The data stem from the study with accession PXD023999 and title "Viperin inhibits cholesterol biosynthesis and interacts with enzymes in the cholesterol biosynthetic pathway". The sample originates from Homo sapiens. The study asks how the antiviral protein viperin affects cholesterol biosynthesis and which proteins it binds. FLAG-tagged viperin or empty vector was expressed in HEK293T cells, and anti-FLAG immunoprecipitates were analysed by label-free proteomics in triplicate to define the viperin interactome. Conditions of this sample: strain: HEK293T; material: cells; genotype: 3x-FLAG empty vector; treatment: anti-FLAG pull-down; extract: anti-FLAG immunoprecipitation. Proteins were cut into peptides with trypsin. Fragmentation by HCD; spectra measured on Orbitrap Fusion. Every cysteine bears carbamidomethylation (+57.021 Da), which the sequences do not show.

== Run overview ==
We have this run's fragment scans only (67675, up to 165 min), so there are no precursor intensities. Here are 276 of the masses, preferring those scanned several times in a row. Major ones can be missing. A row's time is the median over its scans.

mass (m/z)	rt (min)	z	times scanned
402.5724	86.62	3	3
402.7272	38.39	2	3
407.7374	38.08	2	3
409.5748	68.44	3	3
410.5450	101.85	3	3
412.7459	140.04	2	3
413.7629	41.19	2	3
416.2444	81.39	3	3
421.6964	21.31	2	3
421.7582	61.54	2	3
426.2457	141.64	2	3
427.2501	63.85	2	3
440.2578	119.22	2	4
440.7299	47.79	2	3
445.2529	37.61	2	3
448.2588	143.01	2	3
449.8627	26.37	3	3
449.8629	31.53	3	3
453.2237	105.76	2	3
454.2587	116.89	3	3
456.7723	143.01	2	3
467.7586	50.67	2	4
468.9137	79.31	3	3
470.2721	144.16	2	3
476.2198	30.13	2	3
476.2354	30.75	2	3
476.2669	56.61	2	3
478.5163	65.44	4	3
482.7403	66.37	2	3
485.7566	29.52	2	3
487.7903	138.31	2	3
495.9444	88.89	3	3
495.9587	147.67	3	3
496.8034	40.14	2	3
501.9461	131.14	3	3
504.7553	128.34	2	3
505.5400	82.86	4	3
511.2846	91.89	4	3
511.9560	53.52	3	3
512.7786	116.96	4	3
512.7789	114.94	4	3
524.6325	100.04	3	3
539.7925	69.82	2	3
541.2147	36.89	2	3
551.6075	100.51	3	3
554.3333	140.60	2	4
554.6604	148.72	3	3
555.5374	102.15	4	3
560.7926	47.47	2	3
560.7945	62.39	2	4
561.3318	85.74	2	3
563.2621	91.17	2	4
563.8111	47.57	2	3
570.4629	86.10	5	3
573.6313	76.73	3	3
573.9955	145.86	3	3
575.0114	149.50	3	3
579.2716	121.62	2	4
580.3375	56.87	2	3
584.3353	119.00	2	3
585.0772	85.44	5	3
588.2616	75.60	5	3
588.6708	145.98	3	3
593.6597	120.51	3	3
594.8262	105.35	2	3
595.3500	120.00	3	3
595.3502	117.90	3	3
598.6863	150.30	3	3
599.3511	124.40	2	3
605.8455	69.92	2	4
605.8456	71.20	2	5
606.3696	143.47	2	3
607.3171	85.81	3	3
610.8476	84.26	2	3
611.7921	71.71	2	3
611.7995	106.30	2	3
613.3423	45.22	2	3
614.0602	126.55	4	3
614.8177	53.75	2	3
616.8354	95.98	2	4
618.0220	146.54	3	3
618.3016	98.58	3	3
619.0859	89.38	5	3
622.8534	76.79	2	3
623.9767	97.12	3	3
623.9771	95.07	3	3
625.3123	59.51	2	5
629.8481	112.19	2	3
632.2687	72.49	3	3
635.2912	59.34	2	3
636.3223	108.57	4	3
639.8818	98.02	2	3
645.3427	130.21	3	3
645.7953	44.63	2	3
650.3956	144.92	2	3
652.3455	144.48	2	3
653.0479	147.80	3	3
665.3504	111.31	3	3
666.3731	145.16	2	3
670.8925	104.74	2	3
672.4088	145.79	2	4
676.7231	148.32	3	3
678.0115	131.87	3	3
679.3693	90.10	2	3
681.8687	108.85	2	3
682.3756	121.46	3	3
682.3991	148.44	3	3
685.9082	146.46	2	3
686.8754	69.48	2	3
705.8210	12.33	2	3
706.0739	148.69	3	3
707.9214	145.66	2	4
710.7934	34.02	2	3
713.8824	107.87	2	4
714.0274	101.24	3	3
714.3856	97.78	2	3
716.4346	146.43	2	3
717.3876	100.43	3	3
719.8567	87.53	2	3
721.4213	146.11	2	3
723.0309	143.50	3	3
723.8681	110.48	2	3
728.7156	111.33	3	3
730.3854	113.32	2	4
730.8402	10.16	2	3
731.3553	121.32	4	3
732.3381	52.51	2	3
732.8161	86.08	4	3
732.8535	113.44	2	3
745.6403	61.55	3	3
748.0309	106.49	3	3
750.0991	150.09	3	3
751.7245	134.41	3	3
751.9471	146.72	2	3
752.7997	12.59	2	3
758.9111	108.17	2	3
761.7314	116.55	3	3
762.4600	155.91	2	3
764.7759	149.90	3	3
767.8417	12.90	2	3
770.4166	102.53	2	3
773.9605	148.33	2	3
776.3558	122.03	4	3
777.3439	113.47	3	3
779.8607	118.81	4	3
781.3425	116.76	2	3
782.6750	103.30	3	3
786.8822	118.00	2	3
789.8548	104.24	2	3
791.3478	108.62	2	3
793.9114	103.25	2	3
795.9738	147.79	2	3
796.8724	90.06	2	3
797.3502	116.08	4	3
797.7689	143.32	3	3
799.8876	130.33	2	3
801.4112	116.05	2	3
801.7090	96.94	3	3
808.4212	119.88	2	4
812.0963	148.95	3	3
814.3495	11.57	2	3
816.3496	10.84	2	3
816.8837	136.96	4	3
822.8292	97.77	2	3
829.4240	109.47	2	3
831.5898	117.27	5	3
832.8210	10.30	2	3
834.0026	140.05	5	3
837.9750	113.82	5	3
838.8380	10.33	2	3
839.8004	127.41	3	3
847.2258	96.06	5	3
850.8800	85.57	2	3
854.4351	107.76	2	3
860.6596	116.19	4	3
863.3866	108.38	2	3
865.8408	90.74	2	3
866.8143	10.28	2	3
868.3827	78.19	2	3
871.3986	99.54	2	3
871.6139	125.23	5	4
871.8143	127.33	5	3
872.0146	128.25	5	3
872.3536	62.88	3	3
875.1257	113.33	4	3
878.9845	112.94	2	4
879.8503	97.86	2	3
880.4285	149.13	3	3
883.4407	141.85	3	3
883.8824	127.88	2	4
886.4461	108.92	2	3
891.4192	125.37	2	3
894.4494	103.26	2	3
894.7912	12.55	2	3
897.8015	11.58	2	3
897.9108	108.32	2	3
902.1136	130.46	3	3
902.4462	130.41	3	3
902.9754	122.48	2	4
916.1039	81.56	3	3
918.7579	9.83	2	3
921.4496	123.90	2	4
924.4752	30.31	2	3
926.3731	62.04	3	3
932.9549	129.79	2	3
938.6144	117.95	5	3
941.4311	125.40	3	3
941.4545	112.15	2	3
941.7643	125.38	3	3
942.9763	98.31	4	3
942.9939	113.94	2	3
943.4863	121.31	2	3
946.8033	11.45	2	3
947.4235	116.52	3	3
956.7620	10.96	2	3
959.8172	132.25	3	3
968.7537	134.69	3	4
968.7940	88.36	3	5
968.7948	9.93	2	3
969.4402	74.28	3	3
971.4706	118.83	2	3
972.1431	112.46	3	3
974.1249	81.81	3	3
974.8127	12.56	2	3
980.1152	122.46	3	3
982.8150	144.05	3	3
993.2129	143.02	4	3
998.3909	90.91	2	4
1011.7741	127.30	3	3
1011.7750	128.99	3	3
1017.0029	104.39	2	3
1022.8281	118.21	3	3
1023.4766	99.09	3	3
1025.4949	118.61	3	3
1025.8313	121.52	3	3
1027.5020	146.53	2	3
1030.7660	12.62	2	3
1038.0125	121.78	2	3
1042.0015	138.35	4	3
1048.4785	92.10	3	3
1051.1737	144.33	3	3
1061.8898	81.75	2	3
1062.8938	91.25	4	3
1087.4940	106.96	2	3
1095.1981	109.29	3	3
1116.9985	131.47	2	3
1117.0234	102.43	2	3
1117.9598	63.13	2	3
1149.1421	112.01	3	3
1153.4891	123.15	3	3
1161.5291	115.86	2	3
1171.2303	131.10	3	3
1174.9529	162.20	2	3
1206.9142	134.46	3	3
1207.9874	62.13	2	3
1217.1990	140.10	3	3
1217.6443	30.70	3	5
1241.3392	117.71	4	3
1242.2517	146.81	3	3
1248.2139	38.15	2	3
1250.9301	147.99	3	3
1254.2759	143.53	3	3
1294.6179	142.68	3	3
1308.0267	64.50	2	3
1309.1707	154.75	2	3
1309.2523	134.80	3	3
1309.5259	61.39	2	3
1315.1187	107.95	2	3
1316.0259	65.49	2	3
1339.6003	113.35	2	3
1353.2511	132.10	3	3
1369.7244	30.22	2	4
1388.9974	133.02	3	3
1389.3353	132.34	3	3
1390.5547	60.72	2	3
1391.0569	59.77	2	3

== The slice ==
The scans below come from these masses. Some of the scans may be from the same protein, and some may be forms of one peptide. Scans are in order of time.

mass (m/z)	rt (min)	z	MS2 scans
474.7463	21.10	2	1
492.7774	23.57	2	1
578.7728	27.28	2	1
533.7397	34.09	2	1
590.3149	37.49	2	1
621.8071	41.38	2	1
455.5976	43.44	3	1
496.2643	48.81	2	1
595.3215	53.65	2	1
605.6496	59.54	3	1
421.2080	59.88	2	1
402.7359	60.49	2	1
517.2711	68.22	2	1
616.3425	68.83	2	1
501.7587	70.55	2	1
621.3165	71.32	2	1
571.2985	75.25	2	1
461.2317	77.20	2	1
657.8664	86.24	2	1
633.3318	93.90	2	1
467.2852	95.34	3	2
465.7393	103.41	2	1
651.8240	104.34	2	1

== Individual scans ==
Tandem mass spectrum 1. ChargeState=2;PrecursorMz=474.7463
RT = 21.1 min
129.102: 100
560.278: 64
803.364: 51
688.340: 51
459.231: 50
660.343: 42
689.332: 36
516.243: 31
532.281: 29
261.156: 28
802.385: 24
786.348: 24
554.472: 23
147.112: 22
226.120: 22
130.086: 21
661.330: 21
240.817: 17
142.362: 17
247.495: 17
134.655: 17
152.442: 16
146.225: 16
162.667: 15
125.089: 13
Assignment: RSSQTQNK, probability 95%
Fragment assignments: y1 (147.112), y2 (261.156), b4 (459.231), b5 (560.278), b6 (688.340), b7 (802.385), y1-H2O (129.102), y1-NH3 (130.086), a5 (532.281), a6 (660.343)

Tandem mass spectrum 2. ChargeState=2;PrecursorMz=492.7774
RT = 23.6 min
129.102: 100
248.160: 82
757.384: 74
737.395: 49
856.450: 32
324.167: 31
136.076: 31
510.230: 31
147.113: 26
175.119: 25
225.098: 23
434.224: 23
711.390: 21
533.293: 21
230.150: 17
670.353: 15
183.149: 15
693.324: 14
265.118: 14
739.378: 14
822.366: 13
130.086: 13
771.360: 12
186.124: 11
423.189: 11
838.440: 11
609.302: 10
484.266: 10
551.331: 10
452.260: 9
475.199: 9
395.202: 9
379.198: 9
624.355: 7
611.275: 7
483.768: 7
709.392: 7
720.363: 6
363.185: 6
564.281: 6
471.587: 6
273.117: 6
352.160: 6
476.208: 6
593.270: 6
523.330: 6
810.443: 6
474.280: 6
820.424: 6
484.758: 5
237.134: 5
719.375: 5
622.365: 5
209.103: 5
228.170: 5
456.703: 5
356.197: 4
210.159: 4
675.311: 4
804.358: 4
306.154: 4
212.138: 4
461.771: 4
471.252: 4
Assignment: KVSHVADTK, probability 99%
Fragment assignments: y1 (147.113), y2 (248.160), y3 (363.185), y4 (434.224), y5 (533.293), y6 (670.353), y7 (757.384), y7++ (379.198), y8 (856.450), b2 (228.170), b4 (452.260), b5 (551.331), b6 (622.365), b7 (737.395), b8 (838.440), y1-H2O (129.102), y1-NH3 (130.086), y2-H2O (230.150), y4-NH3++ (209.103), y7-H2O (739.378), b2-H2O (210.159), b7-H2O (719.375), b7-NH3 (720.363), b8-H2O (820.424), a8 (810.443), parent-H2O++ (483.768), parent-NH3++ (484.266), SH internal (225.098), HV internal (237.134), VSH-H2O internal (306.154), VSH internal (324.167), SHVA internal (395.202)

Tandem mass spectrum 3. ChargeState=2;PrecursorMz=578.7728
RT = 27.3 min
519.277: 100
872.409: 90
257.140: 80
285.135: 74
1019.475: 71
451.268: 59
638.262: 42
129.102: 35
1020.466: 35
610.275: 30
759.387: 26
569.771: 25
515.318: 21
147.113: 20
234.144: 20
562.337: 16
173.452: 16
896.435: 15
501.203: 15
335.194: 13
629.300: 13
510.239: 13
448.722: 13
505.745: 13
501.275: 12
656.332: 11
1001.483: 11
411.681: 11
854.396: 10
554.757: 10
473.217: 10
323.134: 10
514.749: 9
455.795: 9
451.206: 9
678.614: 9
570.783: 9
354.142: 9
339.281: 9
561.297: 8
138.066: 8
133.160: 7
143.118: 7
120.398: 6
Assignment: HFSEHPSTSK, probability 99%
Fragment assignments: y1 (147.113), y2 (234.144), y3 (335.194), y5 (519.277), y6 (656.332), y8 (872.409), y9 (1019.475), y9++ (510.239), b2 (285.135), b4 (501.203), b5 (638.262), b7++ (411.681), y1-H2O (129.102), y5-H2O (501.275), y8-H2O (854.396), y9-H2O (1001.483), a2 (257.140), a4 (473.217), a5 (610.275), parent-H2O++ (569.771), SEH internal (354.142)

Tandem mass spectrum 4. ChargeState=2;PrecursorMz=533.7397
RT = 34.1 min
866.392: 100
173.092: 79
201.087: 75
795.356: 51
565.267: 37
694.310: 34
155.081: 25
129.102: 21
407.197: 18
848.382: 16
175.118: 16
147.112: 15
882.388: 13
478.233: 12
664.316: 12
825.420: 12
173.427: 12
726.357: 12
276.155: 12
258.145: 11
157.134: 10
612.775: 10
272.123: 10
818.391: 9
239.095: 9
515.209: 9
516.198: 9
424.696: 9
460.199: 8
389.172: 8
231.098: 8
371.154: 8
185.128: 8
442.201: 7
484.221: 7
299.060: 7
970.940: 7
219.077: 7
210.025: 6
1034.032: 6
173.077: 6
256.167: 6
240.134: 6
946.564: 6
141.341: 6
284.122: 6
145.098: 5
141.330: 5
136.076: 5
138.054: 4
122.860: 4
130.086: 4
Assignment: no peptide assigned

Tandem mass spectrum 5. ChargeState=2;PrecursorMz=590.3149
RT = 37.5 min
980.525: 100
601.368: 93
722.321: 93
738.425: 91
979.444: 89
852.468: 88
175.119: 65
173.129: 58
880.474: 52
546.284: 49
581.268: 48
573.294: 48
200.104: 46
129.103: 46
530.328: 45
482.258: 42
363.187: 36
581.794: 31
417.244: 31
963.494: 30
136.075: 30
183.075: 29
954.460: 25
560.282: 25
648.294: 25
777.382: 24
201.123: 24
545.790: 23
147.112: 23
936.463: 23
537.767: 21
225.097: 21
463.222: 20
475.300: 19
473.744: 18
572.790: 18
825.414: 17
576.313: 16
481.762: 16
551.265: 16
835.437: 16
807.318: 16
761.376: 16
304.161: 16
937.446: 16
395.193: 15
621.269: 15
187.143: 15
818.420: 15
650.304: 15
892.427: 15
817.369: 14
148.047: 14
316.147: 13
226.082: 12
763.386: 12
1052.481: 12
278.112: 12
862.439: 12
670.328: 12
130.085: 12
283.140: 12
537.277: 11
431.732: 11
Assignment: AQQNHALLER, probability 99%
Fragment assignments: y1 (175.119), y2 (304.161), y3 (417.244), y4 (530.328), y5 (601.368), y6 (738.425), y7 (852.468), y8 (980.525), b2 (200.104), b6 (650.304), b7 (763.386), y7-NH3 (835.437), y8-NH3 (963.494), y8-H2O++ (481.762), y8-NH3++ (482.258), y9-H2O++ (545.790), y9-NH3++ (546.284), b2-NH3 (183.075)

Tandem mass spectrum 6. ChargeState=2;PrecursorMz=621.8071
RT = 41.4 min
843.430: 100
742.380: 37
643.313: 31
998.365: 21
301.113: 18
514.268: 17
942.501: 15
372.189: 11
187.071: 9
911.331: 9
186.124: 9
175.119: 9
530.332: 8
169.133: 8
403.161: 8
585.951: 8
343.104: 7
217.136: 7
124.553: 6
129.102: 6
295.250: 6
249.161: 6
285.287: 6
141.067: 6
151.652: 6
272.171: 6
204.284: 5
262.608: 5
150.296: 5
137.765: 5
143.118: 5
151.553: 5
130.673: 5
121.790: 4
Assignment: GENVTVENQPR, probability 99%
Fragment assignments: y1 (175.119), y2 (272.171), y4 (514.268), y5 (643.313), y6 (742.380), y7 (843.430), y8 (942.501), b2 (187.071), b3 (301.113)

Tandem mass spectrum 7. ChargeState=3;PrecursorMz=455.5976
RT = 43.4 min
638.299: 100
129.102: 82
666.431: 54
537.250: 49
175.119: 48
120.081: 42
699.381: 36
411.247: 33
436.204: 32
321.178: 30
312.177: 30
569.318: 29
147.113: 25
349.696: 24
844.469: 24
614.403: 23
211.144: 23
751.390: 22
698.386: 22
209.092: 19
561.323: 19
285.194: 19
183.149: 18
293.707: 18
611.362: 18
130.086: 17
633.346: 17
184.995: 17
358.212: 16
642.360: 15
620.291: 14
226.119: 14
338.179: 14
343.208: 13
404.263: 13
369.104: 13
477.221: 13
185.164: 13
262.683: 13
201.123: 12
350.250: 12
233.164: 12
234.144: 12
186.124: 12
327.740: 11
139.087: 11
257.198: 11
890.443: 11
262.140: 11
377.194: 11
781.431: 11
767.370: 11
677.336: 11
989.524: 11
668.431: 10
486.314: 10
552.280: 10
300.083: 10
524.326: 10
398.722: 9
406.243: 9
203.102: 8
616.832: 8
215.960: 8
Assignment: KKPLFITTDSSK, probability 99%
Fragment assignments: y1 (147.113), y2 (234.144), y3 (321.178), y4 (436.204), y5 (537.250), y6 (638.299), y7 (751.390), b2 (257.198), b2++ (129.102), b5 (614.403), y1-NH3 (130.086), y6-H2O (620.291), PLF internal (358.212), imm(F) (120.081)

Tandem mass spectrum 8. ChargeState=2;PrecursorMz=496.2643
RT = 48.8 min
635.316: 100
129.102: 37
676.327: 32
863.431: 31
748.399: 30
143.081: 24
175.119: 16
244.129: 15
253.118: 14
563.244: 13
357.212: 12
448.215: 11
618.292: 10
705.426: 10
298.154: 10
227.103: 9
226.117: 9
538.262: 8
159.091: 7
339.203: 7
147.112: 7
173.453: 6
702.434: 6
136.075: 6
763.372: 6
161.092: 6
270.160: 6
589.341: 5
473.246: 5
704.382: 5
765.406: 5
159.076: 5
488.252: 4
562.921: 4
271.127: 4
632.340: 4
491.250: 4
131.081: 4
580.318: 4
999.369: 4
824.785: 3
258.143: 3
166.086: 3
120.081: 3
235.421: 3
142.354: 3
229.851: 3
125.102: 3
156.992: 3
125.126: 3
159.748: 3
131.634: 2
Assignment: KDIPSFER, probability 99%
Fragment assignments: y1 (175.119), y4 (538.262), y5 (635.316), y6 (748.399), y7 (863.431), b2 (244.129), b3 (357.212), y5-NH3 (618.292), b2-H2O (226.117), b2-NH3 (227.103), b3-H2O (339.203), imm(F) (120.081)

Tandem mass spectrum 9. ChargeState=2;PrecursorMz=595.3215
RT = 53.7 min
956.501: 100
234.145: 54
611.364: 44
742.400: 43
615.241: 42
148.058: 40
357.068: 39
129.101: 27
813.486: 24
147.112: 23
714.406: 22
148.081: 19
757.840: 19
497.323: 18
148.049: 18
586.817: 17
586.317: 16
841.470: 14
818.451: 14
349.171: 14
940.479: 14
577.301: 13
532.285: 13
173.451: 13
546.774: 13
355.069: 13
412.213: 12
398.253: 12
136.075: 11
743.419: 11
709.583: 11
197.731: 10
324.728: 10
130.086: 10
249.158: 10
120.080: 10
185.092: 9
Assignment: RGLAVNMVDSK, probability 99%
Fragment assignments: y1 (147.112), y2 (234.145), y3 (349.171), b4 (398.253), b5 (497.323), b6 (611.364), b7 (742.400), b8 (841.470), b9 (956.501), y1-H2O (129.101), y1-NH3 (130.086), a7 (714.406), parent-H2O++ (586.317), parent-NH3++ (586.817)

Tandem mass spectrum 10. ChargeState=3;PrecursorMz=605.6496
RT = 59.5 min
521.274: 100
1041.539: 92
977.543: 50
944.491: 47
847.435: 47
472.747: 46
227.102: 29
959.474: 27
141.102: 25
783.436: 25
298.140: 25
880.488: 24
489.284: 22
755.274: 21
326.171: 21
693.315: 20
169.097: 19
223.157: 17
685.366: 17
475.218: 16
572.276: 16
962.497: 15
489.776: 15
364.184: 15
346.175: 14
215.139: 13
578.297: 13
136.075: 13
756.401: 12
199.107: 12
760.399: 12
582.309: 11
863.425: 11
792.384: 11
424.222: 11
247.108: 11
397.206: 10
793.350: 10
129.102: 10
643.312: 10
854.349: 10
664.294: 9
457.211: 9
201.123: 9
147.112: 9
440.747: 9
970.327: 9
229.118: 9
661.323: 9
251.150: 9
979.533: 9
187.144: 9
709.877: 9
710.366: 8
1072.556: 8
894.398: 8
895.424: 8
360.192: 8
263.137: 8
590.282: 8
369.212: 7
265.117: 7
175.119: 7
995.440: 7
Assignment: APQ[Deamidated]VYTIPPPKEQM[Oxidation]AK, probability 98%
Fragment assignments: y1 (147.112), y7 (847.435), y7++ (424.222), y8 (944.491), y8++ (472.747), y9 (1041.539), y9++ (521.274), y12++ (709.877), b2 (169.097), b3 (298.140), b4 (397.206), b6 (661.323), y1-H2O (129.102), y2-NH3 (201.123), y7-CH4SO (783.436), y8-CH4SO (880.488), y8-CH4SO++ (440.747), y9-CH4SO (977.543), b6-H2O (643.312), b7-H2O (756.401), a2 (141.102), a4 (369.212), TI-CO internal (187.144), PQ[Deamidated]-CO internal (199.107), TI internal (215.139), PQ[Deamidated] internal (227.102), Q[Deamidated]V internal (229.118), YT-H2O internal (247.108), VY internal (263.137), YT internal (265.117), PQ[Deamidated]V internal (326.171), VYT-H2O internal (346.175), VYT internal (364.184), PQ[Deamidated]VYT internal (590.282), imm(Y) (136.075)

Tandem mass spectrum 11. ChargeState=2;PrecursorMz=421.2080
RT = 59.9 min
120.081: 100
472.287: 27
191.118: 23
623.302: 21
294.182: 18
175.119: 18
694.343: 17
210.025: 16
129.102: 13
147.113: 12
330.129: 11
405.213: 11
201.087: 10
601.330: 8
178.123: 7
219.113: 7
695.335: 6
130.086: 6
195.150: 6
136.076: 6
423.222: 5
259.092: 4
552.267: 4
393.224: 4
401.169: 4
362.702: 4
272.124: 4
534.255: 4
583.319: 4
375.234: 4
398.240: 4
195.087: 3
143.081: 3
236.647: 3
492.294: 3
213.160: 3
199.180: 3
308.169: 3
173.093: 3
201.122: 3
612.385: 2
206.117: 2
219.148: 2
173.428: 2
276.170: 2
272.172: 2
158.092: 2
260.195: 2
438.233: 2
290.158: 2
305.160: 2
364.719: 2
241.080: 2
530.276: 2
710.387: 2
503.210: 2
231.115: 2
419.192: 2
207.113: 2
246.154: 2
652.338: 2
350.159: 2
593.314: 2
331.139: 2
Assignment: FAAEEFK, probability 99%
Fragment assignments: y1 (147.113), y2 (294.182), y3 (423.222), y4 (552.267), y5 (623.302), y6 (694.343), b2 (219.113), b4 (419.192), y1-H2O (129.102), y1-NH3 (130.086), y2-H2O (276.170), y3-H2O (405.213), y4-H2O (534.255), a2 (191.118), AA internal (143.081), AE-CO internal (173.093), AE internal (201.087), EE-H2O internal (241.080), EE internal (259.092), AAE internal (272.124), AEE internal (330.129), AAEE internal (401.169), imm(F) (120.081)

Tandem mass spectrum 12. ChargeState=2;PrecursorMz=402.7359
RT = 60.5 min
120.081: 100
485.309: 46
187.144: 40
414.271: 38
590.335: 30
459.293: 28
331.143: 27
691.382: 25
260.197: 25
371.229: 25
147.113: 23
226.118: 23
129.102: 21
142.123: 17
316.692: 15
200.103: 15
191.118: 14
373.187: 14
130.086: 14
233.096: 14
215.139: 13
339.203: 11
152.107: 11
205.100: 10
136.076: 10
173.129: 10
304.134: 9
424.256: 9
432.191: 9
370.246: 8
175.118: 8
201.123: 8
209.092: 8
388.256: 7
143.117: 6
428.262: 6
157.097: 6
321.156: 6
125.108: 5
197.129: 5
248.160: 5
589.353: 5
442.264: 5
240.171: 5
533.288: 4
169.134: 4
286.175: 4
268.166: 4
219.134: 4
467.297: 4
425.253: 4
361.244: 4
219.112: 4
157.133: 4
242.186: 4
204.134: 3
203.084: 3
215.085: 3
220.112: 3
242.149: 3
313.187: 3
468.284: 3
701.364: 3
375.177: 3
Assignment: LTMAQLK, probability 99%
Fragment assignments: y1 (147.113), y2 (260.197), y3 (388.256), y4 (459.293), y5 (590.335), y6 (691.382), b2 (215.139), y1-H2O (129.102), y1-NH3 (130.086), y2-H2O (242.186), y3-H2O (370.246), y3-NH3 (371.229), y4-NH3 (442.264), b2-H2O (197.129), a2 (187.144), TMA internal (304.134), AQL internal (313.187), MAQ internal (331.143), TMAQ internal (432.191)

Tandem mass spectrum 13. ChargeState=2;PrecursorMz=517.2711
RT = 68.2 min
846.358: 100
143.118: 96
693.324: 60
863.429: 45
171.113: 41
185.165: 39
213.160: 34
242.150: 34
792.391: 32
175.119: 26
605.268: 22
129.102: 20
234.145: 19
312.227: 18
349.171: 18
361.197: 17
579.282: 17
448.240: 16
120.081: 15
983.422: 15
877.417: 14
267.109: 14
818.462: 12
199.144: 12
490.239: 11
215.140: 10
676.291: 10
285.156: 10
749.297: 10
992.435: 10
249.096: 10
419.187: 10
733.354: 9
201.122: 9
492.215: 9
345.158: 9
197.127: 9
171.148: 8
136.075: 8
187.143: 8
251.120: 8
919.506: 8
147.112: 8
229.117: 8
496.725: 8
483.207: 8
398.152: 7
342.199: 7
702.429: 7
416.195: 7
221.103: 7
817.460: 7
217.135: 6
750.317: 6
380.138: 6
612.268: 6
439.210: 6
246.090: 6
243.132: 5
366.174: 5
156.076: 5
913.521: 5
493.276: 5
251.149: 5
Against scan 9, the neutral mass is about 156.10 Da lighter. The peaks in common include scan 9's y1, y2 and y3. Moved by the same mass: scan 9's b4 to 242.150 (b3 here).
Assignment: GLAVNMVDSK, probability 99%
Fragment assignments: y1 (147.112), y2 (234.145), y3 (349.171), y4 (448.240), y5 (579.282), y6 (693.324), y7 (792.391), y8 (863.429), b2 (171.113), b3 (242.150), y1-H2O (129.102), y6-NH3 (676.291), a2 (143.118), AVN internal (285.156), VNM internal (345.158), AVNM internal (416.195)

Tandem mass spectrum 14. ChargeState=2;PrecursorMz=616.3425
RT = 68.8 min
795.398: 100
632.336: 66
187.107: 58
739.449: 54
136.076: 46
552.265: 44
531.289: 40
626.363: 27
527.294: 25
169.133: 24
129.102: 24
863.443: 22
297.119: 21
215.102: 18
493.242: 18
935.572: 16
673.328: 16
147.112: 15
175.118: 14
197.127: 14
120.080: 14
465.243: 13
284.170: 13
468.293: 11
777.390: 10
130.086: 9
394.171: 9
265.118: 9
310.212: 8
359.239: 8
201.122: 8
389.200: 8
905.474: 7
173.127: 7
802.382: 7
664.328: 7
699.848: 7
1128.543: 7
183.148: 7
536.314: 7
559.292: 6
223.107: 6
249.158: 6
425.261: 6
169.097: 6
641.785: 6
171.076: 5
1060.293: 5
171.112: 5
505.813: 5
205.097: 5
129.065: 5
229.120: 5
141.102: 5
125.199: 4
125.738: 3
Assignment: [Gln->pyro-Glu]-QGQPVLVSGVHK, probability 99%
Fragment assignments: y1 (147.112), y2 (284.170), y5 (527.294), y6 (626.363), y7 (739.449), y9 (935.572), y9++ (468.293), b3 (297.119), b4 (394.171), b5 (493.242), y1-H2O (129.102), y1-NH3 (130.086), a5 (465.243), PVL internal (310.212)

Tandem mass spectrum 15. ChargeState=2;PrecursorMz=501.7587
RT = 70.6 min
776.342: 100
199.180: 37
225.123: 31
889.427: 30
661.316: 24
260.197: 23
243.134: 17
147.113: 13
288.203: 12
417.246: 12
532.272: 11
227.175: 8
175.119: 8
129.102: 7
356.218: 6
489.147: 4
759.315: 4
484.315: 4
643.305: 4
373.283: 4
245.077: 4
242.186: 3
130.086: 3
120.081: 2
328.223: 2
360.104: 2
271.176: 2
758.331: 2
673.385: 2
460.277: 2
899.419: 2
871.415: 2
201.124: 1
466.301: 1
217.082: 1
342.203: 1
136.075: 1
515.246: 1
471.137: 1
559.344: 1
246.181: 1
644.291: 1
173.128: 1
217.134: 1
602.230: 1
Assignment: LLDEDEIR, probability 99%
Fragment assignments: y1 (175.119), y2 (288.203), y3 (417.246), y4 (532.272), y5 (661.316), y6 (776.342), y7 (889.427), b2 (227.175), b3 (342.203), y2-NH3 (271.176), y4-NH3 (515.246), y5-H2O (643.305), y5-NH3 (644.291), y6-H2O (758.331), y6-NH3 (759.315), y7-H2O (871.415), a2 (199.180), DE-CO internal (217.082), EI-H2O internal (225.123), EI internal (243.134), DE internal (245.077), DED internal (360.104), DEDE internal (489.147)

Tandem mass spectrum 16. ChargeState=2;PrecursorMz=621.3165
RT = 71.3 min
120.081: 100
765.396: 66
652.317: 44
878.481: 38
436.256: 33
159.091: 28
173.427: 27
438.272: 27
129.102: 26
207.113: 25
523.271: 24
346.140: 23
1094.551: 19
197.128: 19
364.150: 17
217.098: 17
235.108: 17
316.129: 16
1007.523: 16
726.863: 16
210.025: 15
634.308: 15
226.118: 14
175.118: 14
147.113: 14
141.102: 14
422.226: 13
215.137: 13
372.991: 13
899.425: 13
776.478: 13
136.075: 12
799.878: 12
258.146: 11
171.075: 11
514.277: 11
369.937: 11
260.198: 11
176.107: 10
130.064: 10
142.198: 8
Assignment: FSEILETSSTK, probability 99%
Fragment assignments: y1 (147.113), y4 (422.226), y5 (523.271), y6 (652.317), y7 (765.396), y8 (878.481), y9 (1007.523), y10 (1094.551), b2 (235.108), b3 (364.150), y1-H2O (129.102), y6-H2O (634.308), b2-H2O (217.098), b3-H2O (346.140), a2 (207.113), imm(F) (120.081)

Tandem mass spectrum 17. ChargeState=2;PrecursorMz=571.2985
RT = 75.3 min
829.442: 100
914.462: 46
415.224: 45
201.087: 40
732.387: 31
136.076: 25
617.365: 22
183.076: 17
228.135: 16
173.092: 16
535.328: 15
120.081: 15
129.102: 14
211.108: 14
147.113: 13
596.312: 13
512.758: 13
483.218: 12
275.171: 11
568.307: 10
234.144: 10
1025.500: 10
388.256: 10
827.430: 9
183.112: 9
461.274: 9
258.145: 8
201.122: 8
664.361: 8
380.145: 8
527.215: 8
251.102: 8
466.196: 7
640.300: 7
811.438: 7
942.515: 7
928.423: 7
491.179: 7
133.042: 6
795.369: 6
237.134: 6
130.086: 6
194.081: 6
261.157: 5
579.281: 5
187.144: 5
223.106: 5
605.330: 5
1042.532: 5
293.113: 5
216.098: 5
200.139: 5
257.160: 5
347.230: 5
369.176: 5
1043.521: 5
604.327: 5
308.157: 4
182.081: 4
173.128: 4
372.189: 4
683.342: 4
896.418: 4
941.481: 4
Assignment: VQSYEFLQK, probability 99%
Fragment assignments: y1 (147.113), y2 (275.171), y3 (388.256), y4 (535.328), y5 (664.361), y6 (827.430), y7 (914.462), y8 (1042.532), b2 (228.135), y1-H2O (129.102), y1-NH3 (130.086), y2-H2O (257.160), y2-NH3 (258.145), y8-NH3 (1025.500), y8-H2O++ (512.758), b2-NH3 (211.108), a2 (200.139), SYE internal (380.145), SYEF internal (527.215), imm(F) (120.081), imm(Y) (136.076)
Apparently also in the isolation window: EALPDGVNISK/2 at m/z 571.81, with b2 (201.087), y2 (234.144), y3 (347.230), y4 (461.274), y6 (617.365), y7 (732.387), y8 (829.442)

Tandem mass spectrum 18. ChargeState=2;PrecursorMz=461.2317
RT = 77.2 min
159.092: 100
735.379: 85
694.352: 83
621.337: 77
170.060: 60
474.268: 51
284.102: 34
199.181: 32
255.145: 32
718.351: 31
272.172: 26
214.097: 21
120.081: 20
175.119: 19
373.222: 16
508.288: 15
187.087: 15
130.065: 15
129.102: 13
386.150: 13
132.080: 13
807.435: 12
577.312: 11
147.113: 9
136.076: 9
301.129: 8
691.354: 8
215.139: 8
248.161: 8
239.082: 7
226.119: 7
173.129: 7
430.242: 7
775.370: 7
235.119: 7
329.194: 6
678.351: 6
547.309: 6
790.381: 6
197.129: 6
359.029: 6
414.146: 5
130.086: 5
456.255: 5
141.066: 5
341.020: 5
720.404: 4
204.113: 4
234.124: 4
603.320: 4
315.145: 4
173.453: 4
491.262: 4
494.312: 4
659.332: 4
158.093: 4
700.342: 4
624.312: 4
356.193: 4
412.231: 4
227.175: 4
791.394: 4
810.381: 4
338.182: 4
Assignment: WNFTTPR, probability 99%
Fragment assignments: y1 (175.119), y2 (272.172), y3 (373.222), y4 (474.268), y5 (621.337), y6 (735.379), b2 (301.129), y1-NH3 (158.093), y2-NH3 (255.145), y3-NH3 (356.193), y4-H2O (456.255), y5-H2O (603.320), y6-NH3 (718.351), b2-NH3 (284.102), imm(F) (120.081), imm(W) (159.092)

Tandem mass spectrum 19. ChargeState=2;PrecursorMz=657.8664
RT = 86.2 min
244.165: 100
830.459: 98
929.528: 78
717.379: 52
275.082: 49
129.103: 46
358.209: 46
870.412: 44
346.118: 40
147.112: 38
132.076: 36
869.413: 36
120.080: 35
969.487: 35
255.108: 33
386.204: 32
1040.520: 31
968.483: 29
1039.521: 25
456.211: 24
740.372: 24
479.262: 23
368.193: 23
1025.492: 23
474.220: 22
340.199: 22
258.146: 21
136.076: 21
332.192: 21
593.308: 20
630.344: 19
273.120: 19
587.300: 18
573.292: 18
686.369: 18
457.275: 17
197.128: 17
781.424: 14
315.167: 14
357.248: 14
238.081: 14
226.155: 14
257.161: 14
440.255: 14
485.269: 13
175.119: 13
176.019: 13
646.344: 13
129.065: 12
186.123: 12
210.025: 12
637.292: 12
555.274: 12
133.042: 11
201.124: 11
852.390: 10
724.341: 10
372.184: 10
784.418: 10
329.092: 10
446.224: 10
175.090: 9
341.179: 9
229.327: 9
Assignment: AGSGLVLSGSEIPK, probability 99%
Fragment assignments: y1 (147.112), y2 (244.165), y3 (357.248), y6 (630.344), y7 (717.379), y8 (830.459), y9 (929.528), b2 (129.065), b4 (273.120), b5 (386.204), b6 (485.269), y1-H2O (129.103), y2-H2O (226.155), b4-H2O (255.108), b5-H2O (368.193), a5 (358.209), a6 (457.275), SGL internal (258.146), GSGL internal (315.167)

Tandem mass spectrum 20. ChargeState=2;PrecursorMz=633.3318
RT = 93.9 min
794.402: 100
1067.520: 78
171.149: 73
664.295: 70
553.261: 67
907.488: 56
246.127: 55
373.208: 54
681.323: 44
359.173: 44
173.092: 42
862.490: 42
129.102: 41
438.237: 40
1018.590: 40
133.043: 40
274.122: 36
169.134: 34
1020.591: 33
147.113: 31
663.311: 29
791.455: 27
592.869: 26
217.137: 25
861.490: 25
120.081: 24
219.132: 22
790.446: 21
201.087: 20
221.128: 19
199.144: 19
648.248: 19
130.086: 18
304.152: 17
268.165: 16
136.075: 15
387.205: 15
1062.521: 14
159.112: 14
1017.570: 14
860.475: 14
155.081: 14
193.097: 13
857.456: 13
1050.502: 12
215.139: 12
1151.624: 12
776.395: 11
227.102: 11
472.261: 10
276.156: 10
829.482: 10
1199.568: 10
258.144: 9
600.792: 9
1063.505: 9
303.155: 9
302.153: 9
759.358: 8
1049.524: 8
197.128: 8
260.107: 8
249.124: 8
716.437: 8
Assignment: VVCLIQN[Deamidated]GSFK, probability 99%
Fragment assignments: y1 (147.113), y4 (438.237), y5 (553.261), y6 (681.323), y7 (794.402), y8 (907.488), y9 (1067.520), b2 (199.144), b3 (359.173), b4 (472.261), y1-H2O (129.102), y1-NH3 (130.086), y6-H2O (663.311), y6-NH3 (664.295), y7-H2O (776.395), y9-NH3 (1050.502), a2 (171.149), CL-CO internal (246.127), VC internal (260.107), CL internal (274.122), CLI internal (387.205), imm(F) (120.081), imm(C(cam)) (133.043)

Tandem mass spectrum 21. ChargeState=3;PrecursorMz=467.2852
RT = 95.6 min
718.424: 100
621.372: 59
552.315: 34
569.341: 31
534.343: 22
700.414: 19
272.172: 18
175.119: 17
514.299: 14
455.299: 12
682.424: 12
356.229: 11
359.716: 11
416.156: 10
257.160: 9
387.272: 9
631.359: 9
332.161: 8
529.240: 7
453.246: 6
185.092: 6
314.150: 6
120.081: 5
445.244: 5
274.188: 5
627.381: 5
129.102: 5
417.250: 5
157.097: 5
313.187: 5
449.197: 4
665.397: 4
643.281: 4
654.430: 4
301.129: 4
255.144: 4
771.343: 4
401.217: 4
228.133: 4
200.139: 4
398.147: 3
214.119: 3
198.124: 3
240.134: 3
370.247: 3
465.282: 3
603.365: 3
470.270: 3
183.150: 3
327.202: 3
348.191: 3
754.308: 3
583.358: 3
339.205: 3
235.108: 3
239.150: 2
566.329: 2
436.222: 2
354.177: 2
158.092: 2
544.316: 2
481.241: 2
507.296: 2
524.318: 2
Assignment: KQVVNIPSFIVR, probability 99%
Fragment assignments: y1 (175.119), y2 (274.188), y3 (387.272), y4 (534.343), y5 (621.372), y6 (718.424), y6++ (359.716), b2 (257.160), b3 (356.229), b4 (455.299), b5 (569.341), b6 (682.424), b9++ (507.296), y1-NH3 (158.092), y3-NH3 (370.247), y5-H2O (603.365), y6-H2O (700.414), y9-NH3++ (514.299), b2-H2O (239.150), b2-NH3 (240.134), b2-H2O++ (120.081), b3-NH3 (339.205), b5-NH3 (552.315), b6-NH3 (665.397), a6 (654.430), PS-CO internal (157.097), PS internal (185.092), QV-CO internal (200.139), VN internal (214.119), QV internal (228.133), SF internal (235.108), VVN internal (313.187), PSF-H2O internal (314.150), QVV internal (327.202), PSF internal (332.161), SFI internal (348.191), IPSF internal (445.244), PSFIV internal (544.316)

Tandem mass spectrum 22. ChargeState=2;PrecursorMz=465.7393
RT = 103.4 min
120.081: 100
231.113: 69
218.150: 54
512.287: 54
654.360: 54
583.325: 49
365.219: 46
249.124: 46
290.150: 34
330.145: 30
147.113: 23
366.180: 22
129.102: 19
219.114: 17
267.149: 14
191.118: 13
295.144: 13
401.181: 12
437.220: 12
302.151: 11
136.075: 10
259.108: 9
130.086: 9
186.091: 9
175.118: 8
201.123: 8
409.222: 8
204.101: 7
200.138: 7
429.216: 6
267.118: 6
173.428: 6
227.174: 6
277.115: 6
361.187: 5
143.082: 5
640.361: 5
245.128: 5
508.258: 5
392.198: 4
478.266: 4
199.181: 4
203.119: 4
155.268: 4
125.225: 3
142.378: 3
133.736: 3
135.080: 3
Assignment: EFAAFFAK, probability 99%
Fragment assignments: y1 (147.113), y2 (218.150), y3 (365.219), y4 (512.287), y5 (583.325), y6 (654.360), b2 (277.115), y1-H2O (129.102), y1-NH3 (130.086), y2-H2O (200.138), y2-NH3 (201.123), b2-H2O (259.108), b3-H2O (330.145), b4-H2O (401.181), a2 (249.124), AA internal (143.082), FA-CO internal (191.118), FA internal (219.114), FF-CO internal (267.149), FAA internal (290.150), FF internal (295.144), AFF internal (366.180), FAAF internal (437.220), imm(F) (120.081)

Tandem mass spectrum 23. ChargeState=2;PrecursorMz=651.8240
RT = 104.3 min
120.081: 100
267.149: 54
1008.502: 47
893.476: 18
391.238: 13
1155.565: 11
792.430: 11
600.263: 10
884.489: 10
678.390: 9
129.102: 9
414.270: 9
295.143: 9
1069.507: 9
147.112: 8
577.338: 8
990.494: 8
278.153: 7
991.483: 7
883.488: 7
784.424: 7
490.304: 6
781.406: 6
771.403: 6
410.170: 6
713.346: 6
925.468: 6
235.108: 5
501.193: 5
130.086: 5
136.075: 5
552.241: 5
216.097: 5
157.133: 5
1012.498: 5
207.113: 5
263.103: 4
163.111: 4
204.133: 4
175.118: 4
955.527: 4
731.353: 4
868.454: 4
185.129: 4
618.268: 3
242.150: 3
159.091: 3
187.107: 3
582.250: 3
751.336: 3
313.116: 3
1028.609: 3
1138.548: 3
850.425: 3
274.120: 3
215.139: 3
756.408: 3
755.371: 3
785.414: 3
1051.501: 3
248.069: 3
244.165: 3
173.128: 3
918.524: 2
Assignment: FFDTNTSVLMK, probability 99%
Fragment assignments: y1 (147.112), y2 (278.153), y3 (391.238), y4 (490.304), y5 (577.338), y6 (678.390), y7 (792.430), y8 (893.476), y9 (1008.502), y10 (1155.565), b2 (295.143), b3 (410.170), y1-H2O (129.102), y1-NH3 (130.086), y9-H2O (990.494), y9-NH3 (991.483), y10-NH3 (1138.548), a2 (267.149), SV internal (187.107), TN internal (216.097), FD-CO internal (235.108), FD internal (263.103), imm(F) (120.081)

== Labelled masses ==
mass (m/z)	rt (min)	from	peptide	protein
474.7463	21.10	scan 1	RSSQTQNK	SET (or a close relative)
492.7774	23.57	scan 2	KVSHVADTK	MAGED2
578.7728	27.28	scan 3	HFSEHPSTSK	HTATSF1
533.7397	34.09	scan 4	unknown	-
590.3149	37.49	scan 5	AQQNHALLER	POLR3E
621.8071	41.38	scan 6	GENVTVENQPR	EXOC4
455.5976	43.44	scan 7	KKPLFITTDSSK	KDM3B
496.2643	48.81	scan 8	KDIPSFER	PSMD8
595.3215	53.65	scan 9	RGLAVNMVDSK	DDX19A (or a close relative)
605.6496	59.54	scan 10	APQ[Deamidated]VYTIPPPKEQM[Oxidation]AK	-
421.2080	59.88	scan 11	FAAEEFK	UFM1
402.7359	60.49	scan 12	LTMAQLK	SRP72
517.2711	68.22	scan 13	GLAVNMVDSK	DDX19A (or a close relative)
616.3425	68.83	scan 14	[Gln->pyro-Glu]-QGQPVLVSGVHK	KDM3B
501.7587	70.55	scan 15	LLDEDEIR	HTATSF1
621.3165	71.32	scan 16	FSEILETSSTK	BCOR
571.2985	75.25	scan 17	VQSYEFLQK	POLR3E
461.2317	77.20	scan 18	WNFTTPR	CKAP5
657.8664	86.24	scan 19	AGSGLVLSGSEIPK	BCOR
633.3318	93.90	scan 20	VVCLIQN[Deamidated]GSFK	SRP72
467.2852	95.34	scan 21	KQVVNIPSFIVR	RPS9
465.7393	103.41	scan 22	EFAAFFAK	EXOC4
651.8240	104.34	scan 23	FFDTNTSVLMK	CKAP5

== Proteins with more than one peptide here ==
- Scans 3 and 15: 2 peptides of 17S U2 SnRNP complex component HTATSF1 (HTATSF1, O43719). These scans cover residues 200-207 and 401-410 of its 755 residues.
- Scans 5 and 17: 2 peptides of DNA-directed RNA polymerase III subunit RPC5 (POLR3E, Q9NVU0). These scans cover residues 190-198 and 468-477 of its 708 residues.
- Scans 6 and 22: 2 peptides of Exocyst complex component 4 (EXOC4, Q96A65). These scans cover residues 326-336 and 424-431 of its 974 residues.
- Scans 7 and 14: 2 peptides of Lysine-specific demethylase 3B (KDM3B, Q7LBC6). These scans cover residues 689-700 and 1411-1422 of its 1761 residues.
- Scans 9 and 13: 2 peptides of ATP-dependent RNA helicase DDX19A (DDX19A, Q9NUU7). These scans cover residues 435-445 of its 478 residues. Each could also come from a close relative.
- Scans 12 and 20: 2 peptides of Signal recognition particle subunit SRP72 (SRP72, O76094). These scans cover residues 52-62 and 377-383 of its 671 residues.
- Scans 16 and 19: 2 peptides of BCL-6 corepressor (BCOR, Q6W2J9). These scans cover residues 471-484 and 764-774 of its 1755 residues.
- Scans 18 and 23: 2 peptides of Cytoskeleton-associated protein 5 (CKAP5, Q14008). These scans cover residues 1183-1189 and 1253-1263 of its 2032 residues.